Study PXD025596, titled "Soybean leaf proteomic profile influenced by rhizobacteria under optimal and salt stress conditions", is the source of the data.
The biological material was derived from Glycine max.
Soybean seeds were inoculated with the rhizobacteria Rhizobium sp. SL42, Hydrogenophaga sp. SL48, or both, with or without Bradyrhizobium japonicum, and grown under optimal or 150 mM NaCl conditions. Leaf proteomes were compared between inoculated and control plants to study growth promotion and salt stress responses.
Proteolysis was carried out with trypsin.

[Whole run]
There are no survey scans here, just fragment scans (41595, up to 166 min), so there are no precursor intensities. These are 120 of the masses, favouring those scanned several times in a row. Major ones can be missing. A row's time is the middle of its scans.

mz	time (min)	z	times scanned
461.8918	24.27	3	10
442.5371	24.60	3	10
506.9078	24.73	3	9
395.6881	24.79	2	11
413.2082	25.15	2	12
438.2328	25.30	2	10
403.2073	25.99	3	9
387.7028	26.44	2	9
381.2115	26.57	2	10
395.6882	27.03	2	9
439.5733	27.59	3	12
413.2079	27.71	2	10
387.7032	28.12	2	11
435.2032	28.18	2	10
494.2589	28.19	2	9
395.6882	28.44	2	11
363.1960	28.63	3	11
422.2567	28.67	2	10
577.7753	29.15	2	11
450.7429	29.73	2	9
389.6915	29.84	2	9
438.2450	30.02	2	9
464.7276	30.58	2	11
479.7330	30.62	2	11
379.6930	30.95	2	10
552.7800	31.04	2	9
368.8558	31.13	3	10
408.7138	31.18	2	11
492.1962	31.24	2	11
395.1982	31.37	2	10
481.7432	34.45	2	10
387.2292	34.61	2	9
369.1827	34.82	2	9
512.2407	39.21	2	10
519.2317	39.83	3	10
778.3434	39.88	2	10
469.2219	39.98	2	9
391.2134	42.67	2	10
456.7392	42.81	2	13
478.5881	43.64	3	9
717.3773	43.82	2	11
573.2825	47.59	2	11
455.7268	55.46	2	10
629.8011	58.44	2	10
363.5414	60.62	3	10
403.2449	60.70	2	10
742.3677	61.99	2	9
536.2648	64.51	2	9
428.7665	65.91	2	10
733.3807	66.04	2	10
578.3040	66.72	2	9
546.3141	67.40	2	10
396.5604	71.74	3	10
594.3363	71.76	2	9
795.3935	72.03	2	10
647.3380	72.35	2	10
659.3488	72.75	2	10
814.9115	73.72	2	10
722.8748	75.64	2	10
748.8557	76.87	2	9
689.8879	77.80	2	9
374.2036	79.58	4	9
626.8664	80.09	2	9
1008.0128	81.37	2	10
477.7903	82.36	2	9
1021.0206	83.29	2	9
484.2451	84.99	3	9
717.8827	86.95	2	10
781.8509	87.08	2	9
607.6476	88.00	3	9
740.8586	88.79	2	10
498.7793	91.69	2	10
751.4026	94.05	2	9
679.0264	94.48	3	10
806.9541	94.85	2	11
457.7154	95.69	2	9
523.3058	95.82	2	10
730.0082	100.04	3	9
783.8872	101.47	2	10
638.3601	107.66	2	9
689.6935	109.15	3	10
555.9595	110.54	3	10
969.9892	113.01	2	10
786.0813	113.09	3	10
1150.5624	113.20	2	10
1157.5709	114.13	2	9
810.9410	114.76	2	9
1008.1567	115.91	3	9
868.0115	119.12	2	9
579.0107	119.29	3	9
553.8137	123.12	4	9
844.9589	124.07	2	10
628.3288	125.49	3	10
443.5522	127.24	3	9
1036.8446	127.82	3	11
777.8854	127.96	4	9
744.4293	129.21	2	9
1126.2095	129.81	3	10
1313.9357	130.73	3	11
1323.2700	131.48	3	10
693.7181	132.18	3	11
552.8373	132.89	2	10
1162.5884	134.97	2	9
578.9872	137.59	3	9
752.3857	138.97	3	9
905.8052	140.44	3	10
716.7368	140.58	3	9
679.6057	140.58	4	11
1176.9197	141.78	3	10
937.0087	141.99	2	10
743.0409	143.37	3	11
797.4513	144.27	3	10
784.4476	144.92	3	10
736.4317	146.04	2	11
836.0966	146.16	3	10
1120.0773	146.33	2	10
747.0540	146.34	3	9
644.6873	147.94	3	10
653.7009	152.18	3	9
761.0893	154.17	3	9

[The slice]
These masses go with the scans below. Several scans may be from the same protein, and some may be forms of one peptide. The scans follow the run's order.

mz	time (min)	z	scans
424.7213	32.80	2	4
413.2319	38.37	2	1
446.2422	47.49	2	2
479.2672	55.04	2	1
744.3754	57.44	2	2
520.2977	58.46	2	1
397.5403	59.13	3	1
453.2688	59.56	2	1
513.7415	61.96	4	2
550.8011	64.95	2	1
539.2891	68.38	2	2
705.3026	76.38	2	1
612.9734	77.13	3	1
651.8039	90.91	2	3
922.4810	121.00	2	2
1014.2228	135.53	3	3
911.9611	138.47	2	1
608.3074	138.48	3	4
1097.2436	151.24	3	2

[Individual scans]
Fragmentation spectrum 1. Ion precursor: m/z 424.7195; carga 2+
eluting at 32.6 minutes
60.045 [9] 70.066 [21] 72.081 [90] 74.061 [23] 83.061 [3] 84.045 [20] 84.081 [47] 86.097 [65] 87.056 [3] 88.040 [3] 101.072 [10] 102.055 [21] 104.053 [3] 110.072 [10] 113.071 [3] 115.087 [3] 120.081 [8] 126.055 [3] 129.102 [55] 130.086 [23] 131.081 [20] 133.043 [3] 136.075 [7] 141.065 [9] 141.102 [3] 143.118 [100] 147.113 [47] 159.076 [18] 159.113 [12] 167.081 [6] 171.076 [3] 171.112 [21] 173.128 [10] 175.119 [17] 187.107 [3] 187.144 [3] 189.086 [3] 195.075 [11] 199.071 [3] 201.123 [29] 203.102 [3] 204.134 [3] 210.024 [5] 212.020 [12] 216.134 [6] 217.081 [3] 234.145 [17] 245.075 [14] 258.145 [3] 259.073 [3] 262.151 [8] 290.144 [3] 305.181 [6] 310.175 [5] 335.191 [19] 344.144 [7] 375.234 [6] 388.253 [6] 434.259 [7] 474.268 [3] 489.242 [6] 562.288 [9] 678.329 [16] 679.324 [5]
Candidate sequences:
#1 AVDEVTSK (70%)
From: Complex III subunit II (LOC100799274, A0A0R0ILS3), if the peptide is right
Labelled peaks:
147.113: y_1
234.145: y_2
335.191: y_3
434.259: y_4
678.329: y_6
171.112: b_2
129.102: y_1-H2O
130.086: y_1-NH3
216.134: y_2-H2O
143.118: a_2
258.145: a_3
344.144: internal VDE
60.045: imm S
72.081: imm V
74.061: imm T
84.045: imm E-H2O
84.081: imm K-NH3
88.040: imm D
102.055: imm E

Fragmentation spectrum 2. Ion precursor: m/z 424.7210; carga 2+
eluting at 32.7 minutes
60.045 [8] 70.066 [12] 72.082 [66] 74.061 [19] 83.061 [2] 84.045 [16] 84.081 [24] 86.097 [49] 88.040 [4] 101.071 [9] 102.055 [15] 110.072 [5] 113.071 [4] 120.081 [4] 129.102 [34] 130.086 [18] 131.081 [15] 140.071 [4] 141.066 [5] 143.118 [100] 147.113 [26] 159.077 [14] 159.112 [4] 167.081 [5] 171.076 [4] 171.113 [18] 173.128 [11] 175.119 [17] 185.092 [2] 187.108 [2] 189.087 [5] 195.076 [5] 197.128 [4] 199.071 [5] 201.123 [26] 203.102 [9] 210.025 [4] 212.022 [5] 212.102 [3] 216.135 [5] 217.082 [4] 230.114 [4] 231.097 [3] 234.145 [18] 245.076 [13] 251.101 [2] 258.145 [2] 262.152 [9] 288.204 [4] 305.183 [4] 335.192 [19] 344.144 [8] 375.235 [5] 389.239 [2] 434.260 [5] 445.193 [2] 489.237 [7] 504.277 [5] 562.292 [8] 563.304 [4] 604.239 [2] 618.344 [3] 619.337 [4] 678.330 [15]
Candidate sequences:
#1 AVDEVTSK (95%)
From: Complex III subunit II (LOC100799274, A0A0R0ILS3)
Labelled peaks:
147.113: y_1
234.145: y_2
335.192: y_3
434.260: y_4
563.304: y_5
678.330: y_6
171.113: b_2
129.102: y_1-H2O
130.086: y_1-NH3
216.135: y_2-H2O
143.118: a_2
258.145: a_3
344.144: internal VDE
445.193: internal DEVT
60.045: imm S
72.082: imm V
74.061: imm T
84.045: imm E-H2O
84.081: imm K-NH3
88.040: imm D
102.055: imm E

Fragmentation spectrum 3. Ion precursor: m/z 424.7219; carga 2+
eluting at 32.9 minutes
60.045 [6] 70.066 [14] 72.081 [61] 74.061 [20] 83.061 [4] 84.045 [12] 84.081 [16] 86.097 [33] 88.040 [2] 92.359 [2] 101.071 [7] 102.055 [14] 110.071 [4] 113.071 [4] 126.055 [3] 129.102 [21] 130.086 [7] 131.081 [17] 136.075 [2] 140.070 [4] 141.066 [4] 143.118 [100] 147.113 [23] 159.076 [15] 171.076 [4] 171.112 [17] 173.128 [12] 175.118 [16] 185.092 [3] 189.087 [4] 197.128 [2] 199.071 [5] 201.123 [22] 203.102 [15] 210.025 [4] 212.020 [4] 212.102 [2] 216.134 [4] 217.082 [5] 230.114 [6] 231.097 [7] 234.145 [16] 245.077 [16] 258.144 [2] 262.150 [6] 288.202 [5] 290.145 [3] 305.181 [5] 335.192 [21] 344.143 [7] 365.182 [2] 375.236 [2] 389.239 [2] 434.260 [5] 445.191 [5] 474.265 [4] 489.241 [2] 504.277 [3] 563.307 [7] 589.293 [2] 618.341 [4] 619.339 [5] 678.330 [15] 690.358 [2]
Same precursor as scan 2 and at about the same time. Recurring here: scan 2's b_2, y_1, y_2, y_3, y_4, y_5 and y_6.
Candidate sequences:
#1 AVDEVTSK (95%)
From: Complex III subunit II (LOC100799274, A0A0R0ILS3)
Labelled peaks:
147.113: y_1
234.145: y_2
335.192: y_3
434.260: y_4
563.307: y_5
678.330: y_6
171.112: b_2
129.102: y_1-H2O
130.086: y_1-NH3
216.134: y_2-H2O
143.118: a_2
258.144: a_3
171.076: internal TS-H2O
173.128: internal VT-CO
189.087: internal TS
201.123: internal VT
217.082: internal DE-CO
245.077: internal DE
344.143: internal VDE
445.191: internal DEVT
60.045: imm S
72.081: imm V
74.061: imm T
84.045: imm E-H2O
84.081: imm K-NH3
88.040: imm D
102.055: imm E

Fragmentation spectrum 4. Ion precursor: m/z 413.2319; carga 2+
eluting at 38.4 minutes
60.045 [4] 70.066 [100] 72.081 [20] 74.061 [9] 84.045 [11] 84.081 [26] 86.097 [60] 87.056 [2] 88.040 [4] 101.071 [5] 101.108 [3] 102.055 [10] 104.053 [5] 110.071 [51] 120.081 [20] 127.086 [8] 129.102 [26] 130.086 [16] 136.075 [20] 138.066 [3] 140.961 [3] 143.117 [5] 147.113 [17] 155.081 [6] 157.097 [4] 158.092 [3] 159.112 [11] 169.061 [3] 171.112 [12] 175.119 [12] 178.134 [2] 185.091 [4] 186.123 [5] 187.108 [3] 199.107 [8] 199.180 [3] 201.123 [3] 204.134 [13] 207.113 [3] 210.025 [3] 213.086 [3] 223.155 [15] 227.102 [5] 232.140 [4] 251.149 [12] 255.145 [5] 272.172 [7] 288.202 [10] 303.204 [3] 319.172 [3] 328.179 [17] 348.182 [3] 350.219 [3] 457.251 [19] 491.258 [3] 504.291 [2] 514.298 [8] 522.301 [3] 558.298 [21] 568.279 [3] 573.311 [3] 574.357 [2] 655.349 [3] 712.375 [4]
Candidate sequences:
#1 LGPTGQPR (99%)
From: Peptidase A1 domain-containing protein (LOC100809988, I1JGY9)
Labelled peaks:
175.119: y_1
272.172: y_2
457.251: y_4
558.298: y_5
655.349: y_6
328.179: y_6++
712.375: y_7
171.112: b_2
158.092: y_1-NH3
255.145: y_2-NH3
319.172: y_6-H2O++
143.117: a_2
70.066: imm P
74.061: imm T
84.045: imm Q-NH3
86.097: imm L/I
101.071: imm Q

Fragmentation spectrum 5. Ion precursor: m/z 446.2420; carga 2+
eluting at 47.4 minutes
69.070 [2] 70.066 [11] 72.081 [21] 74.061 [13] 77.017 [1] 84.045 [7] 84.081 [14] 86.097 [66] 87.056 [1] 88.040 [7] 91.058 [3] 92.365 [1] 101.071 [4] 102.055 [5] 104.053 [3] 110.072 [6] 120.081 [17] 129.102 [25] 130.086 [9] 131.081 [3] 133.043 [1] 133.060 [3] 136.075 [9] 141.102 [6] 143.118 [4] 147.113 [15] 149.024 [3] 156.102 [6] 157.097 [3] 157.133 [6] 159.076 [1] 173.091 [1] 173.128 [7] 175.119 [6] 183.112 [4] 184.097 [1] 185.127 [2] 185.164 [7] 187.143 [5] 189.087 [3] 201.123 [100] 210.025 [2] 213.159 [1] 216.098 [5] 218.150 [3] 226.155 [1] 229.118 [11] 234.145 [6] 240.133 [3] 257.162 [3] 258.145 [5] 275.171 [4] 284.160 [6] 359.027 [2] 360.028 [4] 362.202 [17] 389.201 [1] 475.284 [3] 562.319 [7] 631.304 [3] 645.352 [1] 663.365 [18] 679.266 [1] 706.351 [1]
Candidate sequences:
#1 DITSISQK (98%)
From: Complex III subunit II (LOC100799274, A0A0R0ILS3)
Labelled peaks:
147.113: y_1
275.171: y_2
362.202: y_3
475.284: y_4
562.319: y_5
663.365: y_6
229.118: b_2
129.102: y_1-H2O
130.086: y_1-NH3
257.162: y_2-H2O
258.145: y_2-NH3
645.352: y_6-H2O
88.040: a_1
201.123: a_2
189.087: internal TS
216.098: internal SQ
389.201: internal TSIS
74.061: imm T
84.045: imm Q-NH3
84.081: imm K-NH3
86.097: imm L/I
101.071: imm Q

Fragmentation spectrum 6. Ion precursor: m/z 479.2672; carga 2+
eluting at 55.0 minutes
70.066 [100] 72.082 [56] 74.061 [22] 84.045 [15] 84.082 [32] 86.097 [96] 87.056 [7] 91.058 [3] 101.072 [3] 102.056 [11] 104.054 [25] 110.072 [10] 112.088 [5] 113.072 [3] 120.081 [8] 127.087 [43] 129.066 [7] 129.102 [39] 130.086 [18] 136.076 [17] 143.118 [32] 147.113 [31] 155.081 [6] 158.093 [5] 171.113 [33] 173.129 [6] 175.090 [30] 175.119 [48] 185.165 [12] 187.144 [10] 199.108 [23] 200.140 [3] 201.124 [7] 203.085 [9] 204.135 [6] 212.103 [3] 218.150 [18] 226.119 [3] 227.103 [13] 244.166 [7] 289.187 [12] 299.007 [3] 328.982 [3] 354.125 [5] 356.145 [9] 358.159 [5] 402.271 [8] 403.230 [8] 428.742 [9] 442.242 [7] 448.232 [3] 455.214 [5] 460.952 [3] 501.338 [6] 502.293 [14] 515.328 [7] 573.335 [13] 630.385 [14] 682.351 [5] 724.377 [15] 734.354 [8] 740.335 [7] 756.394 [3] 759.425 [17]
Candidate sequences:
#1 TPEEVLAAK (99%)
From: 7-hydroxymethyl chlorophyll a reductase, chloroplastic (LOC100791244, I1LAL9)
Labelled peaks:
147.113: y_1
218.150: y_2
289.187: y_3
402.271: y_4
501.338: y_5
630.385: y_6
759.425: y_7
428.742: y_8++
199.108: b_2
129.102: y_1-H2O
130.086: y_1-NH3
200.140: y_2-H2O
201.124: y_2-NH3
74.061: a_1
171.113: a_2
227.103: internal PE
356.145: internal PEE
358.159: internal EEV
455.214: internal PEEV
70.066: imm P
72.082: imm V
84.045: imm E-H2O
84.082: imm K-NH3
86.097: imm L/I
102.056: imm E

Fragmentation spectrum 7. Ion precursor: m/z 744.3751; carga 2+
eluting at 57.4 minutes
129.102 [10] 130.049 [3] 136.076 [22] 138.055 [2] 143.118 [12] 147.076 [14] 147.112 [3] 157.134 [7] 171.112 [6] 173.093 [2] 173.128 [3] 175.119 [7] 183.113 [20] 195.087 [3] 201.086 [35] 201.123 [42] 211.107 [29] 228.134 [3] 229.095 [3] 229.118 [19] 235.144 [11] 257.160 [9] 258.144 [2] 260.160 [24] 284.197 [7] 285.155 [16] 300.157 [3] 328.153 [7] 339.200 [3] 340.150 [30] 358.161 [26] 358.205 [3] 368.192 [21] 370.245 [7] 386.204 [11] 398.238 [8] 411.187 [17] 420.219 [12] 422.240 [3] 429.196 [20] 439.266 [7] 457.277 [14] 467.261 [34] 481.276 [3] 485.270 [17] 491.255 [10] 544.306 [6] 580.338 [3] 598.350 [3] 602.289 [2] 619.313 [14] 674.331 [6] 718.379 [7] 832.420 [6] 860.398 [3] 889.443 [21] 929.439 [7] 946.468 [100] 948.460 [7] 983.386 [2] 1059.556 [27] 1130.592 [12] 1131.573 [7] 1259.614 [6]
Candidate sequences:
#1 EVEAIGGNVQASASR (99%)
From: Complex III subunit II (LOC100799274, A0A0R0ILS3)
Labelled peaks:
175.119: y_1
420.219: y_4
491.255: y_5
619.313: y_6
718.379: y_7
832.420: y_8
889.443: y_9
946.468: y_10
1059.556: y_11
1130.592: y_12
1259.614: y_13
229.118: b_2
358.161: b_3
429.196: b_4
602.289: y_6-NH3
929.439: y_10-NH3
211.107: b_2-H2O
340.150: b_3-H2O
411.187: b_4-H2O
201.123: a_2
143.118: internal IG-CO
171.112: internal IG
173.093: internal EA-CO
201.086: internal EA
228.134: internal VQ
386.204: internal VQAS

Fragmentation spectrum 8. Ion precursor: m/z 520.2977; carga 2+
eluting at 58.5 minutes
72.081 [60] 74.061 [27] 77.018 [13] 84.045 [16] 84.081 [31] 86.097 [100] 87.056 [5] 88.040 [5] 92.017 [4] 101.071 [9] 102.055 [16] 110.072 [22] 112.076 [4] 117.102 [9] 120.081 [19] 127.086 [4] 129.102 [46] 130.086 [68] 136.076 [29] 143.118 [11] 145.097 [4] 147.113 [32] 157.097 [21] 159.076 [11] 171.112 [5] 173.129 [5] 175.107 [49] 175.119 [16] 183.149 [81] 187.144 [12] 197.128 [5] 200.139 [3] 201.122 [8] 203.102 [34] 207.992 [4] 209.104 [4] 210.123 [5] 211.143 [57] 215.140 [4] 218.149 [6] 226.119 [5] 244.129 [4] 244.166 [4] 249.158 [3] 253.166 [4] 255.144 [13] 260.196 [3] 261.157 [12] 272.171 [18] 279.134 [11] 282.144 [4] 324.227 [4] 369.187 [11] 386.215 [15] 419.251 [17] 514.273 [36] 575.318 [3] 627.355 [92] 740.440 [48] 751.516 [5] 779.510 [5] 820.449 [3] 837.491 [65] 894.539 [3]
Candidate sequences:
#1 TTPLLQNPR (99%)
From: Peptidase A1 domain-containing protein (LOC100809988, I1JGY9)
Labelled peaks:
175.119: y_1
272.171: y_2
386.215: y_3
514.273: y_4
627.355: y_5
740.440: y_6
837.491: y_7
419.251: y_7++
203.102: b_2
255.144: y_2-NH3
369.187: y_3-NH3
282.144: b_3-H2O
74.061: a_1
175.107: a_2
183.149: internal PL-CO
211.143: internal PL
324.227: internal PLL
84.045: imm Q-NH3
86.097: imm L/I
87.056: imm N
101.071: imm Q

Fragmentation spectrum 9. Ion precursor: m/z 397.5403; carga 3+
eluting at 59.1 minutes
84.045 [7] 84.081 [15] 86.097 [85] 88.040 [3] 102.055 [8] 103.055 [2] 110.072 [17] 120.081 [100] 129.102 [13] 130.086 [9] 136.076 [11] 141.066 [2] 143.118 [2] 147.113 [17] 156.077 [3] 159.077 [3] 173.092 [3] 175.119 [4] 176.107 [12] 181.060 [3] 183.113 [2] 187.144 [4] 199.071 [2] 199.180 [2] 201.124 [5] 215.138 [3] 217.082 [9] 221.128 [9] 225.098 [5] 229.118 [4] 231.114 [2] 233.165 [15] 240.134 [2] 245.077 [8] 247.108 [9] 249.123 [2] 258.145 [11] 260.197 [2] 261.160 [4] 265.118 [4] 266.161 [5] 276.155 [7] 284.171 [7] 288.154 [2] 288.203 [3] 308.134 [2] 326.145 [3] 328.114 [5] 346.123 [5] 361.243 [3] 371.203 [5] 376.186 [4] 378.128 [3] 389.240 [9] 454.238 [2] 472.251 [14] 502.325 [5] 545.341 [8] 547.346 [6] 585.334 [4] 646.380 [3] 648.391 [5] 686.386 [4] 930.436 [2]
Candidate sequences:
#1 FIDETITSHK (99%)
From: Glutaredoxin domain-containing protein (LOC100305955, A0A0R4J5C6)
Labelled peaks:
147.113: y_1
284.171: y_2
371.203: y_3
472.251: y_4
585.334: y_5
686.386: y_6
261.160: b_2
376.186: b_3
129.102: y_1-H2O
130.086: y_1-NH3
266.161: y_2-H2O
454.238: y_4-H2O
233.165: a_2
187.144: internal TI-CO
201.124: internal ID-CO
215.138: internal TI
217.082: internal DE-CO
225.098: internal SH
229.118: internal ID
245.077: internal DE
308.134: internal TSH-H2O
326.145: internal TSH
328.114: internal DET-H2O
346.123: internal DET
84.045: imm E-H2O
84.081: imm K-NH3
86.097: imm L/I
88.040: imm D
102.055: imm E
110.072: imm H
120.081: imm F

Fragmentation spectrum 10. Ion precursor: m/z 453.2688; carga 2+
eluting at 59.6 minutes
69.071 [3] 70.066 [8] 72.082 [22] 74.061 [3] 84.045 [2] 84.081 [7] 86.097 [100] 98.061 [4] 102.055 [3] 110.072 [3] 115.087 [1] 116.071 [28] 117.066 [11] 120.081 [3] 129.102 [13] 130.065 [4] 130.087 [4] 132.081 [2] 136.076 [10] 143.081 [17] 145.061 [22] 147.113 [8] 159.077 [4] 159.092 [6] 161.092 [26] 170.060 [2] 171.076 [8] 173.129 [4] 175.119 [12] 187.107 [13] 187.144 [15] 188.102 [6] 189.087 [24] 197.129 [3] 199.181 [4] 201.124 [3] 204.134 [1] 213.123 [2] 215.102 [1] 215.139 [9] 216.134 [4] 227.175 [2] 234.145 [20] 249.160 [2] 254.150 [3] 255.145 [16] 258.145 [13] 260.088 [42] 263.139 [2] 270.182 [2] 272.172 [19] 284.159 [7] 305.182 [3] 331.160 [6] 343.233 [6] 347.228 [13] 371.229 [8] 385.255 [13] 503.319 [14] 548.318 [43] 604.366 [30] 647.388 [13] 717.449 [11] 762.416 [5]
Candidate sequences:
#1 STITGVISK (99%)
From: DUF538 domain-containing protein (LOC100500410, I1JBK4)
Labelled peaks:
147.113: y_1
234.145: y_2
347.228: y_3
503.319: y_5
604.366: y_6
717.449: y_7
189.087: b_2
129.102: y_1-H2O
130.087: y_1-NH3
216.134: y_2-H2O
215.139: y_4-NH3++
171.076: b_2-H2O
284.159: b_3-H2O
161.092: a_2
159.077: internal TG
173.129: internal IS-CO
201.124: internal IS
258.145: internal TGV
270.182: internal GVI
371.229: internal ITGV
72.082: imm V
74.061: imm T
84.081: imm K-NH3
86.097: imm L/I
Probably co-isolated: SGDVYIPR (2+, m/z 453.74): b_2 145.061, y_1 175.119, b_3 260.088, y_2 272.172, y_3 385.255, y_4 548.318, y_5 647.388, y_6 762.416

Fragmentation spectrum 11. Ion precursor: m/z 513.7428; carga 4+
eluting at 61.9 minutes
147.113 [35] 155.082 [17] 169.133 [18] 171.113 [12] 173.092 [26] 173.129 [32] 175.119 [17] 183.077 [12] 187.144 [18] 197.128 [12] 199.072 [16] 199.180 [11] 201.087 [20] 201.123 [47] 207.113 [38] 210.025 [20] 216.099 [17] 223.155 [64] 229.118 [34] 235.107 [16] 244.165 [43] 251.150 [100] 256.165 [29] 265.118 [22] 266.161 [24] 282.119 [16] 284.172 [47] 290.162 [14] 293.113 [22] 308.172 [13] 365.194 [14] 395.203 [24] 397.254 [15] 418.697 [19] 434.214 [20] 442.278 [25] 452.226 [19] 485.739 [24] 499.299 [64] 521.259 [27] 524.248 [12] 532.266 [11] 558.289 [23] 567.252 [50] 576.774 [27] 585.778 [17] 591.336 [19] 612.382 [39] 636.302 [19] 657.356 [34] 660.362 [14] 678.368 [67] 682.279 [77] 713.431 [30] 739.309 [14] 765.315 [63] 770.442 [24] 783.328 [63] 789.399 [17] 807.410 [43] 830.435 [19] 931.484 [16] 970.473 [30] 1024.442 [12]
Candidate sequences:
#1 HLGGSDDTVEAYESGHLHK (99%)
From: Glutaredoxin domain-containing protein (LOC100305955, A0A0R4J5C6)
Labelled peaks:
147.113: y_1
284.172: y_2
397.254: y_3
591.336: y_5
678.368: y_6
807.410: y_7
970.473: y_8
485.739: y_8++
521.259: y_9++
585.778: y_10++
251.150: b_2
308.172: b_3
365.194: b_4
452.226: b_5
567.252: b_6
682.279: b_7
783.328: b_8
266.161: y_2-H2O
660.362: y_6-H2O
789.399: y_7-H2O
395.203: y_7-H2O++
576.774: y_10-H2O++
290.162: b_3-H2O
434.214: b_5-H2O
765.315: b_8-H2O
223.155: a_2
171.113: internal LG
173.092: internal EA-CO
173.129: internal TV-CO
183.077: internal EA-H2O
201.087: internal EA
201.123: internal TV
207.113: internal AY-CO
229.118: internal VE
235.107: internal AY
265.118: internal YE-CO
282.119: internal SGH
293.113: internal YE

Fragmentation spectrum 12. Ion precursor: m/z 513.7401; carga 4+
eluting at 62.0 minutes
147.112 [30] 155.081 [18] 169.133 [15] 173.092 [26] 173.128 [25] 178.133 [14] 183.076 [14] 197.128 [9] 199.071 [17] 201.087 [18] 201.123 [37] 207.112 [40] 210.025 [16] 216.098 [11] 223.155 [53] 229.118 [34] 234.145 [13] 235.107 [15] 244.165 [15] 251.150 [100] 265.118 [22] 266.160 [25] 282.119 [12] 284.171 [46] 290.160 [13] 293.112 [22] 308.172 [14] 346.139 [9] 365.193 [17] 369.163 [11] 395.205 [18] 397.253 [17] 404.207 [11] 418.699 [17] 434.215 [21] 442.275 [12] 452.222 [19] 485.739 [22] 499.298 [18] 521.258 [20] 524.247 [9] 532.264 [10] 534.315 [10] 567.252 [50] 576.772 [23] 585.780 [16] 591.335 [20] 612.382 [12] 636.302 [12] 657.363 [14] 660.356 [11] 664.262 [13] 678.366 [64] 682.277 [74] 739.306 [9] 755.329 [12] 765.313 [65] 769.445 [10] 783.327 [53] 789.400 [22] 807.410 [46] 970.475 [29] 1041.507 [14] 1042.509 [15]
The same precursor as scan 11 and at about the same time. Recurring here: scan 11's y_3, y_5, y_6, y_7, y_8, y_8++, y_9++ and y_10++.
Candidate sequences:
#1 HLGGSDDTVEAYESGHLHK (99%)
From: Glutaredoxin domain-containing protein (LOC100305955, A0A0R4J5C6)
Labelled peaks:
147.112: y_1
284.171: y_2
397.253: y_3
534.315: y_4
591.335: y_5
678.366: y_6
807.410: y_7
404.207: y_7++
970.475: y_8
485.739: y_8++
1041.507: y_9
521.258: y_9++
585.780: y_10++
251.150: b_2
308.172: b_3
365.193: b_4
452.222: b_5
567.252: b_6
682.277: b_7
783.327: b_8
266.160: y_2-H2O
660.356: y_6-H2O
789.400: y_7-H2O
395.205: y_7-H2O++
576.772: y_10-H2O++
290.160: b_3-H2O
434.215: b_5-H2O
664.262: b_7-H2O
765.313: b_8-H2O
223.155: a_2
755.329: a_8
173.092: internal EA-CO
173.128: internal TV-CO
183.076: internal EA-H2O
201.087: internal EA
201.123: internal TV
207.112: internal AY-CO
229.118: internal VE
235.107: internal AY
265.118: internal YE-CO
282.119: internal SGH
293.112: internal YE
1042.509: y_9 iso1

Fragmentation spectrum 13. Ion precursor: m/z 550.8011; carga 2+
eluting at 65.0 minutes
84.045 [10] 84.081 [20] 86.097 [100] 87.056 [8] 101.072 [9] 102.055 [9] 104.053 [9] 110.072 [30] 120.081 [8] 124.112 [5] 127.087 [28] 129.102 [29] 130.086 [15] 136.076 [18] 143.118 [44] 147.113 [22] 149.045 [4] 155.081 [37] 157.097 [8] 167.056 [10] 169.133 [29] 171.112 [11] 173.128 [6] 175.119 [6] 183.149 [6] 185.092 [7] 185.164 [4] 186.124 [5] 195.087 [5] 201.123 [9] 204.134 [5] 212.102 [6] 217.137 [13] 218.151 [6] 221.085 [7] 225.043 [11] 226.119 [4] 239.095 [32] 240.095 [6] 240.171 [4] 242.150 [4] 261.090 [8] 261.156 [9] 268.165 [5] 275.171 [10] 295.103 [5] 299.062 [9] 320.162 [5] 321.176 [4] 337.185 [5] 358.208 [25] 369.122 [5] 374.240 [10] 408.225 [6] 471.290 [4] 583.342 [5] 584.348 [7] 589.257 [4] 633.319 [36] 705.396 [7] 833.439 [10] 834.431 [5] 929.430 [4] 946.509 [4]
Candidate sequences:
#1 GPLSLPSQSSK (99%)
From: Peptidase A1 domain-containing protein (LOC100809988, I1JGY9)
Labelled peaks:
147.113: y_1
321.176: y_3
633.319: y_6
833.439: y_8
155.081: b_2
268.165: b_3
129.102: y_1-H2O
130.086: y_1-NH3
337.185: b_4-H2O
127.087: a_2
240.171: a_3
84.045: imm Q-NH3
84.081: imm K-NH3
86.097: imm L/I
101.072: imm Q

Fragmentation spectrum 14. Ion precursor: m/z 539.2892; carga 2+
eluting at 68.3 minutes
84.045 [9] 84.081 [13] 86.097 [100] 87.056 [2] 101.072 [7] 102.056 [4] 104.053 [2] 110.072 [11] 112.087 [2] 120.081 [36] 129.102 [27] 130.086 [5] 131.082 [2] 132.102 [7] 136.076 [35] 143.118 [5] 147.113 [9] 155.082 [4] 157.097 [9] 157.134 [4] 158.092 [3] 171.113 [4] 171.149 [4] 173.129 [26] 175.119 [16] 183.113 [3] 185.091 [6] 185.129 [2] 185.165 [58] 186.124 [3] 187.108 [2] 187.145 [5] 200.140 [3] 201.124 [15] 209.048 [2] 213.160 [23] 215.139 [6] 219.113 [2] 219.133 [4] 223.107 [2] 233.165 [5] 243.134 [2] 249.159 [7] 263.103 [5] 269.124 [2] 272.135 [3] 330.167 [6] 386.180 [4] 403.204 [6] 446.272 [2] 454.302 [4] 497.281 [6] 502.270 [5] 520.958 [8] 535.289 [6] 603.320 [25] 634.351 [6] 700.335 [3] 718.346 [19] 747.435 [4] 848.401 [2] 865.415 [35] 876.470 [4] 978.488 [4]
Candidate sequences:
#1 VLFDTVNNR (99%)
From: Peptidase A1 domain-containing protein (LOC100809988, I1JGY9)
Labelled peaks:
175.119: y_1
403.204: y_3
502.270: y_4
603.320: y_5
718.346: y_6
865.415: y_7
213.160: b_2
158.092: y_1-NH3
272.135: y_2-NH3
386.180: y_3-NH3
700.335: y_6-H2O
185.165: a_2
173.129: internal TV-CO
183.113: internal TV-H2O
201.124: internal TV
263.103: internal FD
86.097: imm L/I
87.056: imm N
112.087: imm R-NH3
120.081: imm F

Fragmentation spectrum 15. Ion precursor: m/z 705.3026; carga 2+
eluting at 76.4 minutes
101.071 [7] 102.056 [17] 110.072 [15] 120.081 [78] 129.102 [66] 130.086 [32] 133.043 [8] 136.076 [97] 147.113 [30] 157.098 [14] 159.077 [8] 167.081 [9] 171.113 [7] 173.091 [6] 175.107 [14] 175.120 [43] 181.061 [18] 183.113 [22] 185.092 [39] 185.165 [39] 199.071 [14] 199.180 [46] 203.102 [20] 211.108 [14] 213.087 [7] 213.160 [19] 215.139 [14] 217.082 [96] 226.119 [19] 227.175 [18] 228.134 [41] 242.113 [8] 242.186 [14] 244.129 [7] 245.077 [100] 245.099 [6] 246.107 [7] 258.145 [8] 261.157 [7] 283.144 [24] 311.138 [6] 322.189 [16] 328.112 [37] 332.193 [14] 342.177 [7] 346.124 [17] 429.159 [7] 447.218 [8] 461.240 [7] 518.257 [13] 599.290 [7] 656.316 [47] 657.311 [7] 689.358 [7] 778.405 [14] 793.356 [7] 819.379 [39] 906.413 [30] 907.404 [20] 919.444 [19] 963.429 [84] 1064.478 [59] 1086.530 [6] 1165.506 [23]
Candidate sequences:
#1 DETTGSYGNYFR (99%)
From: Alpha-amylase/subtilisin inhibitor (LOC100789064, I1MI59)
Labelled peaks:
175.120: y_1
322.189: y_2
599.290: y_4
656.316: y_5
819.379: y_6
906.413: y_7
963.429: y_8
1064.478: y_9
1165.506: y_10
245.077: b_2
346.124: b_3
328.112: b_3-H2O
429.159: b_4-H2O
217.082: a_2
159.077: internal TG
175.107: internal TT-CO
185.092: internal TT-H2O
203.102: internal TT
246.107: internal TGS
283.144: internal YF-CO
311.138: internal YF
102.056: imm E
120.081: imm F
136.076: imm Y

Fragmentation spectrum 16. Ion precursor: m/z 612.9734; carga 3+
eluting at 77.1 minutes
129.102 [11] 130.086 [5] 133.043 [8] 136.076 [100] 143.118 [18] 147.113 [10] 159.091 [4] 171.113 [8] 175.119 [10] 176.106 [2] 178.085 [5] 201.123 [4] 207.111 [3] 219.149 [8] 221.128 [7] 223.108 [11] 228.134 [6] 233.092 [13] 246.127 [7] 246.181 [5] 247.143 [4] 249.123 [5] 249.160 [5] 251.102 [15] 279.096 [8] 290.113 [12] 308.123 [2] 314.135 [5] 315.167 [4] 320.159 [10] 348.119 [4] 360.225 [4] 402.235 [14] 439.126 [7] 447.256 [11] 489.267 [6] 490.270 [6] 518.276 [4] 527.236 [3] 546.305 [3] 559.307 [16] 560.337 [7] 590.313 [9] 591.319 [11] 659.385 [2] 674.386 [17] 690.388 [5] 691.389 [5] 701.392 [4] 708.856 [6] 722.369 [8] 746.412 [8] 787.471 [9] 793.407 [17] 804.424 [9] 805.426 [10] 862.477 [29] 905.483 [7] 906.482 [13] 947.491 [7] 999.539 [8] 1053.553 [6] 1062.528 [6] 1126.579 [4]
Candidate sequences:
#1 YSGIGMTQHPQYVTVR (90%)
From: 7-hydroxymethyl chlorophyll a reductase, chloroplastic (LOC100791244, I1LAL9)
Labelled peaks:
175.119: y_1
862.477: y_7
999.539: y_8
708.856: y_12++
251.102: b_2
308.123: b_3
233.092: b_2-H2O
290.113: b_3-H2O
223.108: a_2
228.134: internal GIG
315.167: internal SGIG
136.076: imm Y

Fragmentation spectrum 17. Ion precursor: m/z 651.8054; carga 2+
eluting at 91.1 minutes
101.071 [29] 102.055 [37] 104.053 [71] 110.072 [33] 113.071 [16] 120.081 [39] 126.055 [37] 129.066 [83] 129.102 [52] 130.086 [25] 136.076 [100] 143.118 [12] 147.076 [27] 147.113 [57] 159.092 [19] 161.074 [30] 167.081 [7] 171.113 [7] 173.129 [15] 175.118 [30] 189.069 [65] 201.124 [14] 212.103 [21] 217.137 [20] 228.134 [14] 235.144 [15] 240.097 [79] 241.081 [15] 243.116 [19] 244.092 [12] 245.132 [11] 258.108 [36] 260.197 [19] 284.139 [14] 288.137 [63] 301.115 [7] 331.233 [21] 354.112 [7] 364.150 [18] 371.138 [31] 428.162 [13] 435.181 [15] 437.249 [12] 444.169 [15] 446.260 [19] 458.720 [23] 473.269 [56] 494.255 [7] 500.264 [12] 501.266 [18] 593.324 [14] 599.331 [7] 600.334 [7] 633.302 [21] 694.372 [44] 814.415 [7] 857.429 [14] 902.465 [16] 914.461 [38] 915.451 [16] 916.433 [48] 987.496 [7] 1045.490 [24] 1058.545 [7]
Candidate sequences:
#1 EQMGYTFDALK (99%)
From: Complex III subunit II (LOC100799274, A0A0R0ILS3)
Labelled peaks:
147.113: y_1
260.197: y_2
331.233: y_3
446.260: y_4
593.324: y_5
694.372: y_6
857.429: y_7
914.461: y_8
1045.490: y_9
258.108: b_2
129.102: y_1-H2O
130.086: y_1-NH3
240.097: b_2-H2O
241.081: b_2-NH3
371.138: b_3-H2O
428.162: b_4-H2O
102.055: a_1
161.074: internal MG-CO
189.069: internal MG
364.150: internal TFD
101.071: imm Q
104.053: imm M
120.081: imm F
136.076: imm Y

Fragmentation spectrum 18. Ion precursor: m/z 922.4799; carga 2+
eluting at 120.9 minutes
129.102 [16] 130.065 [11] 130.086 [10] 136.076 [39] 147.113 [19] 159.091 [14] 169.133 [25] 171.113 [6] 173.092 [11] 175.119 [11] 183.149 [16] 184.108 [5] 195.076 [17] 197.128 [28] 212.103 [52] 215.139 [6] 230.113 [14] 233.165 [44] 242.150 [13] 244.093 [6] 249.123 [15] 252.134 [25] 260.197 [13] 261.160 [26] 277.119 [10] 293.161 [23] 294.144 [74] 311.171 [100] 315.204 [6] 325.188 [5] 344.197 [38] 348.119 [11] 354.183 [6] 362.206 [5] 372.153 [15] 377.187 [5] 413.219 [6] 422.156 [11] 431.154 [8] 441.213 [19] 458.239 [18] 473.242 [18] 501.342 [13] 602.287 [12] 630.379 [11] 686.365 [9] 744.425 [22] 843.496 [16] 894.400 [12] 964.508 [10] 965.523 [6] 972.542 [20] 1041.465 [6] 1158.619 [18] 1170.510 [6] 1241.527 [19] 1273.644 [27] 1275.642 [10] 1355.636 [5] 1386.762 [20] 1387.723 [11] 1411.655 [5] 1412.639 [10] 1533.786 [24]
Candidate sequences:
#1 NPVFLDWEVNEQLLK (99%)
From: Complex III subunit II (LOC100799274, A0A0R0ILS3)
Labelled peaks:
147.113: y_1
260.197: y_2
501.342: y_4
630.379: y_5
744.425: y_6
843.496: y_7
972.542: y_8
1158.619: y_9
1273.644: y_10
1533.786: y_12
212.103: b_2
311.171: b_3
458.239: b_4
129.102: y_1-H2O
130.086: y_1-NH3
195.076: b_2-NH3
293.161: b_3-H2O
294.144: b_3-NH3
441.213: b_4-NH3
184.108: a_2
169.133: internal PV-CO
197.128: internal PV
233.165: internal FL-CO
242.150: internal QL
244.093: internal NE
261.160: internal FL
344.197: internal PVF
372.153: internal NEQ
431.154: internal DWE
159.091: imm W

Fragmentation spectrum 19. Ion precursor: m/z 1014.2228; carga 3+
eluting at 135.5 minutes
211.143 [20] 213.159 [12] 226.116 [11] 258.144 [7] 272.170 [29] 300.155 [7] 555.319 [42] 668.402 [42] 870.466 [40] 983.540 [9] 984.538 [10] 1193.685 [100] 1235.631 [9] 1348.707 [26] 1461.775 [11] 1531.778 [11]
Candidate sequences:
#1 IVLAASGVEHEELLSVAEPLLSDLPSVPR (90%)
From: Complex III subunit II (LOC100799274, A0A0R0ILS3)
Labelled peaks:
272.170: y_2
555.319: y_5
668.402: y_6
870.466: y_8
983.540: y_9
1193.685: y_11
213.159: b_2
1235.631: b_12
1348.707: b_13
1461.775: b_14
211.143: internal PL
258.144: internal SVA
300.155: internal VAE
984.538: y_9 iso1

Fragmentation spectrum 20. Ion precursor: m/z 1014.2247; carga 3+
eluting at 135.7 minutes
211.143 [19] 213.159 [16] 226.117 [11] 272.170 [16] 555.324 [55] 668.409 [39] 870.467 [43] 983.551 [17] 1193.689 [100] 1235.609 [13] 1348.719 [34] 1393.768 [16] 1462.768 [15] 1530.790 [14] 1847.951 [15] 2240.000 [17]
Same precursor as scan 19 and at about the same time. Recurring here: scan 19's b_2, b_13, y_2, y_5, y_6, y_8, y_9 and y_11.
Candidate sequences:
#1 IVLAASGVEHEELLSVAEPLLSDLPSVPR (90%)
From: Complex III subunit II (LOC100799274, A0A0R0ILS3)
Labelled peaks:
272.170: y_2
555.324: y_5
668.409: y_6
870.467: y_8
983.551: y_9
1193.689: y_11
1393.768: y_13
213.159: b_2
1348.719: b_13
211.143: internal PL

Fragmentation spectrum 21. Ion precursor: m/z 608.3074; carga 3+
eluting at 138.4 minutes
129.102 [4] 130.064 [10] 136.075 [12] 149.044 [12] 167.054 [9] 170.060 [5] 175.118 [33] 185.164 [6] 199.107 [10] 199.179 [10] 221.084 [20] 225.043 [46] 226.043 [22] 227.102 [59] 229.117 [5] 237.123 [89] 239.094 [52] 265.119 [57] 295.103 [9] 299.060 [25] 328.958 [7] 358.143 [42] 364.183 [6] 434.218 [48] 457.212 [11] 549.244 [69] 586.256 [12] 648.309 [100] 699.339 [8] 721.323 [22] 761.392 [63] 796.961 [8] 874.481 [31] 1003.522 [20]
Candidate sequences:
#1 TYVPEMVELLVDC(+57.02)VR (99%)
From: Complex III subunit II (LOC100799274, A0A0R0ILS3)
Labelled peaks:
175.118: y_1
434.218: y_3
549.244: y_4
648.309: y_5
761.392: y_6
874.481: y_7
1003.522: y_8
265.119: b_2
364.183: b_3
721.323: b_6
237.123: a_2
199.107: internal PE-CO
227.102: internal PE
229.117: internal VE
358.143: internal PEM
457.212: internal VPEM
586.256: internal PEMVE
699.339: internal PEMVEL
136.075: imm Y

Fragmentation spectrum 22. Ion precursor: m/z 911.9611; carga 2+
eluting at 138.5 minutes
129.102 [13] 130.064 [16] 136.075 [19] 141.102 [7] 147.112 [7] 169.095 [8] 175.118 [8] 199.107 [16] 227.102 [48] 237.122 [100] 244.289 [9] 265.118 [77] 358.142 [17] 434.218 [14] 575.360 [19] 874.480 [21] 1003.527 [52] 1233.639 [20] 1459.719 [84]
The same neutral mass as scan 21, at another charge and at about the same time. Recurring here: that scan's b_2, y_1, y_3, y_7 and y_8.
Candidate sequences:
#1 TYVPEMVELLVDC(+57.02)VR (99%)
From: Complex III subunit II (LOC100799274, A0A0R0ILS3)
Labelled peaks:
175.118: y_1
434.218: y_3
874.480: y_7
1003.527: y_8
1233.639: y_10
1459.719: y_12
265.118: b_2
237.122: a_2
199.107: internal PE-CO
227.102: internal PE
358.142: internal PEM
136.075: imm Y

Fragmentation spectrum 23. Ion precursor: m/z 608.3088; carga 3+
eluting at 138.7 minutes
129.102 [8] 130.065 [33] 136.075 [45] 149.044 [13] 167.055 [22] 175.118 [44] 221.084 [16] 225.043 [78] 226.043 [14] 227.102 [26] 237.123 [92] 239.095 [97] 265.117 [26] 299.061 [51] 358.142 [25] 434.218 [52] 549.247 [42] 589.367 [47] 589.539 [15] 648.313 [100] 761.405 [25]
Same neutral mass as scan 22, at another charge and at about the same time. The peaks in common include that scan's b_2, y_1 and y_3.
Candidate sequences:
#1 TYVPEMVELLVDC(+57.02)VR (90%)
From: Complex III subunit II (LOC100799274, A0A0R0ILS3)
Labelled peaks:
175.118: y_1
434.218: y_3
549.247: y_4
648.313: y_5
761.405: y_6
265.117: b_2
237.123: a_2
227.102: internal PE
358.142: internal PEM
136.075: imm Y

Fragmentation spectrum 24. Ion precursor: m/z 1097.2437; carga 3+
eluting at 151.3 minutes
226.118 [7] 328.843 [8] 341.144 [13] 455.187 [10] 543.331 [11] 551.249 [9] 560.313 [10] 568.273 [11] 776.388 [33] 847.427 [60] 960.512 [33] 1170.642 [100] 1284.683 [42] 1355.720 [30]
Candidate sequences:
#1 NPQDLLLEAIHSAGFSGALANPLLASESALNR (90%)
From: Complex III subunit II (LOC100799274, A0A0R0ILS3)
Labelled peaks:
560.313: y_5
776.388: y_7
847.427: y_8
960.512: y_9
1170.642: y_11
1284.683: y_12
1355.720: y_13
455.187: b_4
568.273: b_5
551.249: b_5-NH3
226.118: internal PQ
341.144: internal PQD

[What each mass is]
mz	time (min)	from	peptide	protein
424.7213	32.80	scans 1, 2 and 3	AVDEVTSK	Complex III subunit II (A0A0R0ILS3)
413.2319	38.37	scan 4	LGPTGQPR	Peptidase A1 domain-containing protein (I1JGY9)
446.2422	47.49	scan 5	DITSISQK	Complex III subunit II (A0A0R0ILS3)
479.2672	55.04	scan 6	TPEEVLAAK	7-hydroxymethyl chlorophyll a reductase, chloroplastic (I1LAL9)
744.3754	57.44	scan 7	EVEAIGGNVQASASR	Complex III subunit II (A0A0R0ILS3)
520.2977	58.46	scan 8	TTPLLQNPR	Peptidase A1 domain-containing protein (I1JGY9)
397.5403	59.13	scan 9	FIDETITSHK	Glutaredoxin domain-containing protein (A0A0R4J5C6)
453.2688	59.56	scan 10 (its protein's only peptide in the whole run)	STITGVISK	DUF538 domain-containing protein (I1JBK4) (rests on one peptide)
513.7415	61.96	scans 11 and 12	HLGGSDDTVEAYESGHLHK	Glutaredoxin domain-containing protein (A0A0R4J5C6)
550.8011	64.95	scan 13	GPLSLPSQSSK	Peptidase A1 domain-containing protein (I1JGY9)
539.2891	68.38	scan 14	VLFDTVNNR	Peptidase A1 domain-containing protein (I1JGY9)
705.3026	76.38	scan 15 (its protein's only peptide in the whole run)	DETTGSYGNYFR	Alpha-amylase/subtilisin inhibitor (I1MI59) (rests on one peptide)
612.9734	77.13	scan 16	YSGIGMTQHPQYVTVR	7-hydroxymethyl chlorophyll a reductase, chloroplastic (I1LAL9)
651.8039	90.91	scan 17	EQMGYTFDALK	Complex III subunit II (A0A0R0ILS3)
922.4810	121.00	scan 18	NPVFLDWEVNEQLLK	Complex III subunit II (A0A0R0ILS3)
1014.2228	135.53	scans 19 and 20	IVLAASGVEHEELLSVAEPLLSDLPSVPR	Complex III subunit II (A0A0R0ILS3)
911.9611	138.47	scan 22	TYVPEMVELLVDC(+57.02)VR	Complex III subunit II (A0A0R0ILS3)
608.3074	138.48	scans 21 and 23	TYVPEMVELLVDC(+57.02)VR	Complex III subunit II (A0A0R0ILS3)
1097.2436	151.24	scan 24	NPQDLLLEAIHSAGFSGALANPLLASESALNR	Complex III subunit II (A0A0R0ILS3)

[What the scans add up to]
- Scans 2, 3, 5, 7, 17, 18, 19, 20, 21, 22, 23 and 24: 8 peptides of Complex III subunit II (LOC100799274, A0A0R0ILS3). These scans cover residues 145-200, 211-242, 261-289 and 465-480 of its 509 residues. Scan 1 may belong here too.
- Scans 4, 8, 13 and 14: 4 peptides of Peptidase A1 domain-containing protein (LOC100809988, I1JGY9). These scans cover residues 239-249, 273-280, 284-292 and 434-442 of its 451 residues.
- Scans 6 and 16: 2 peptides of 7-hydroxymethyl chlorophyll a reductase, chloroplastic (LOC100791244, I1LAL9). These scans cover residues 162-170 and 312-327 of its 452 residues.
- Scans 9, 11 and 12: 2 peptides of Glutaredoxin domain-containing protein (LOC100305955, A0A0R4J5C6). These scans cover residues 30-39 and 101-119 of its 134 residues.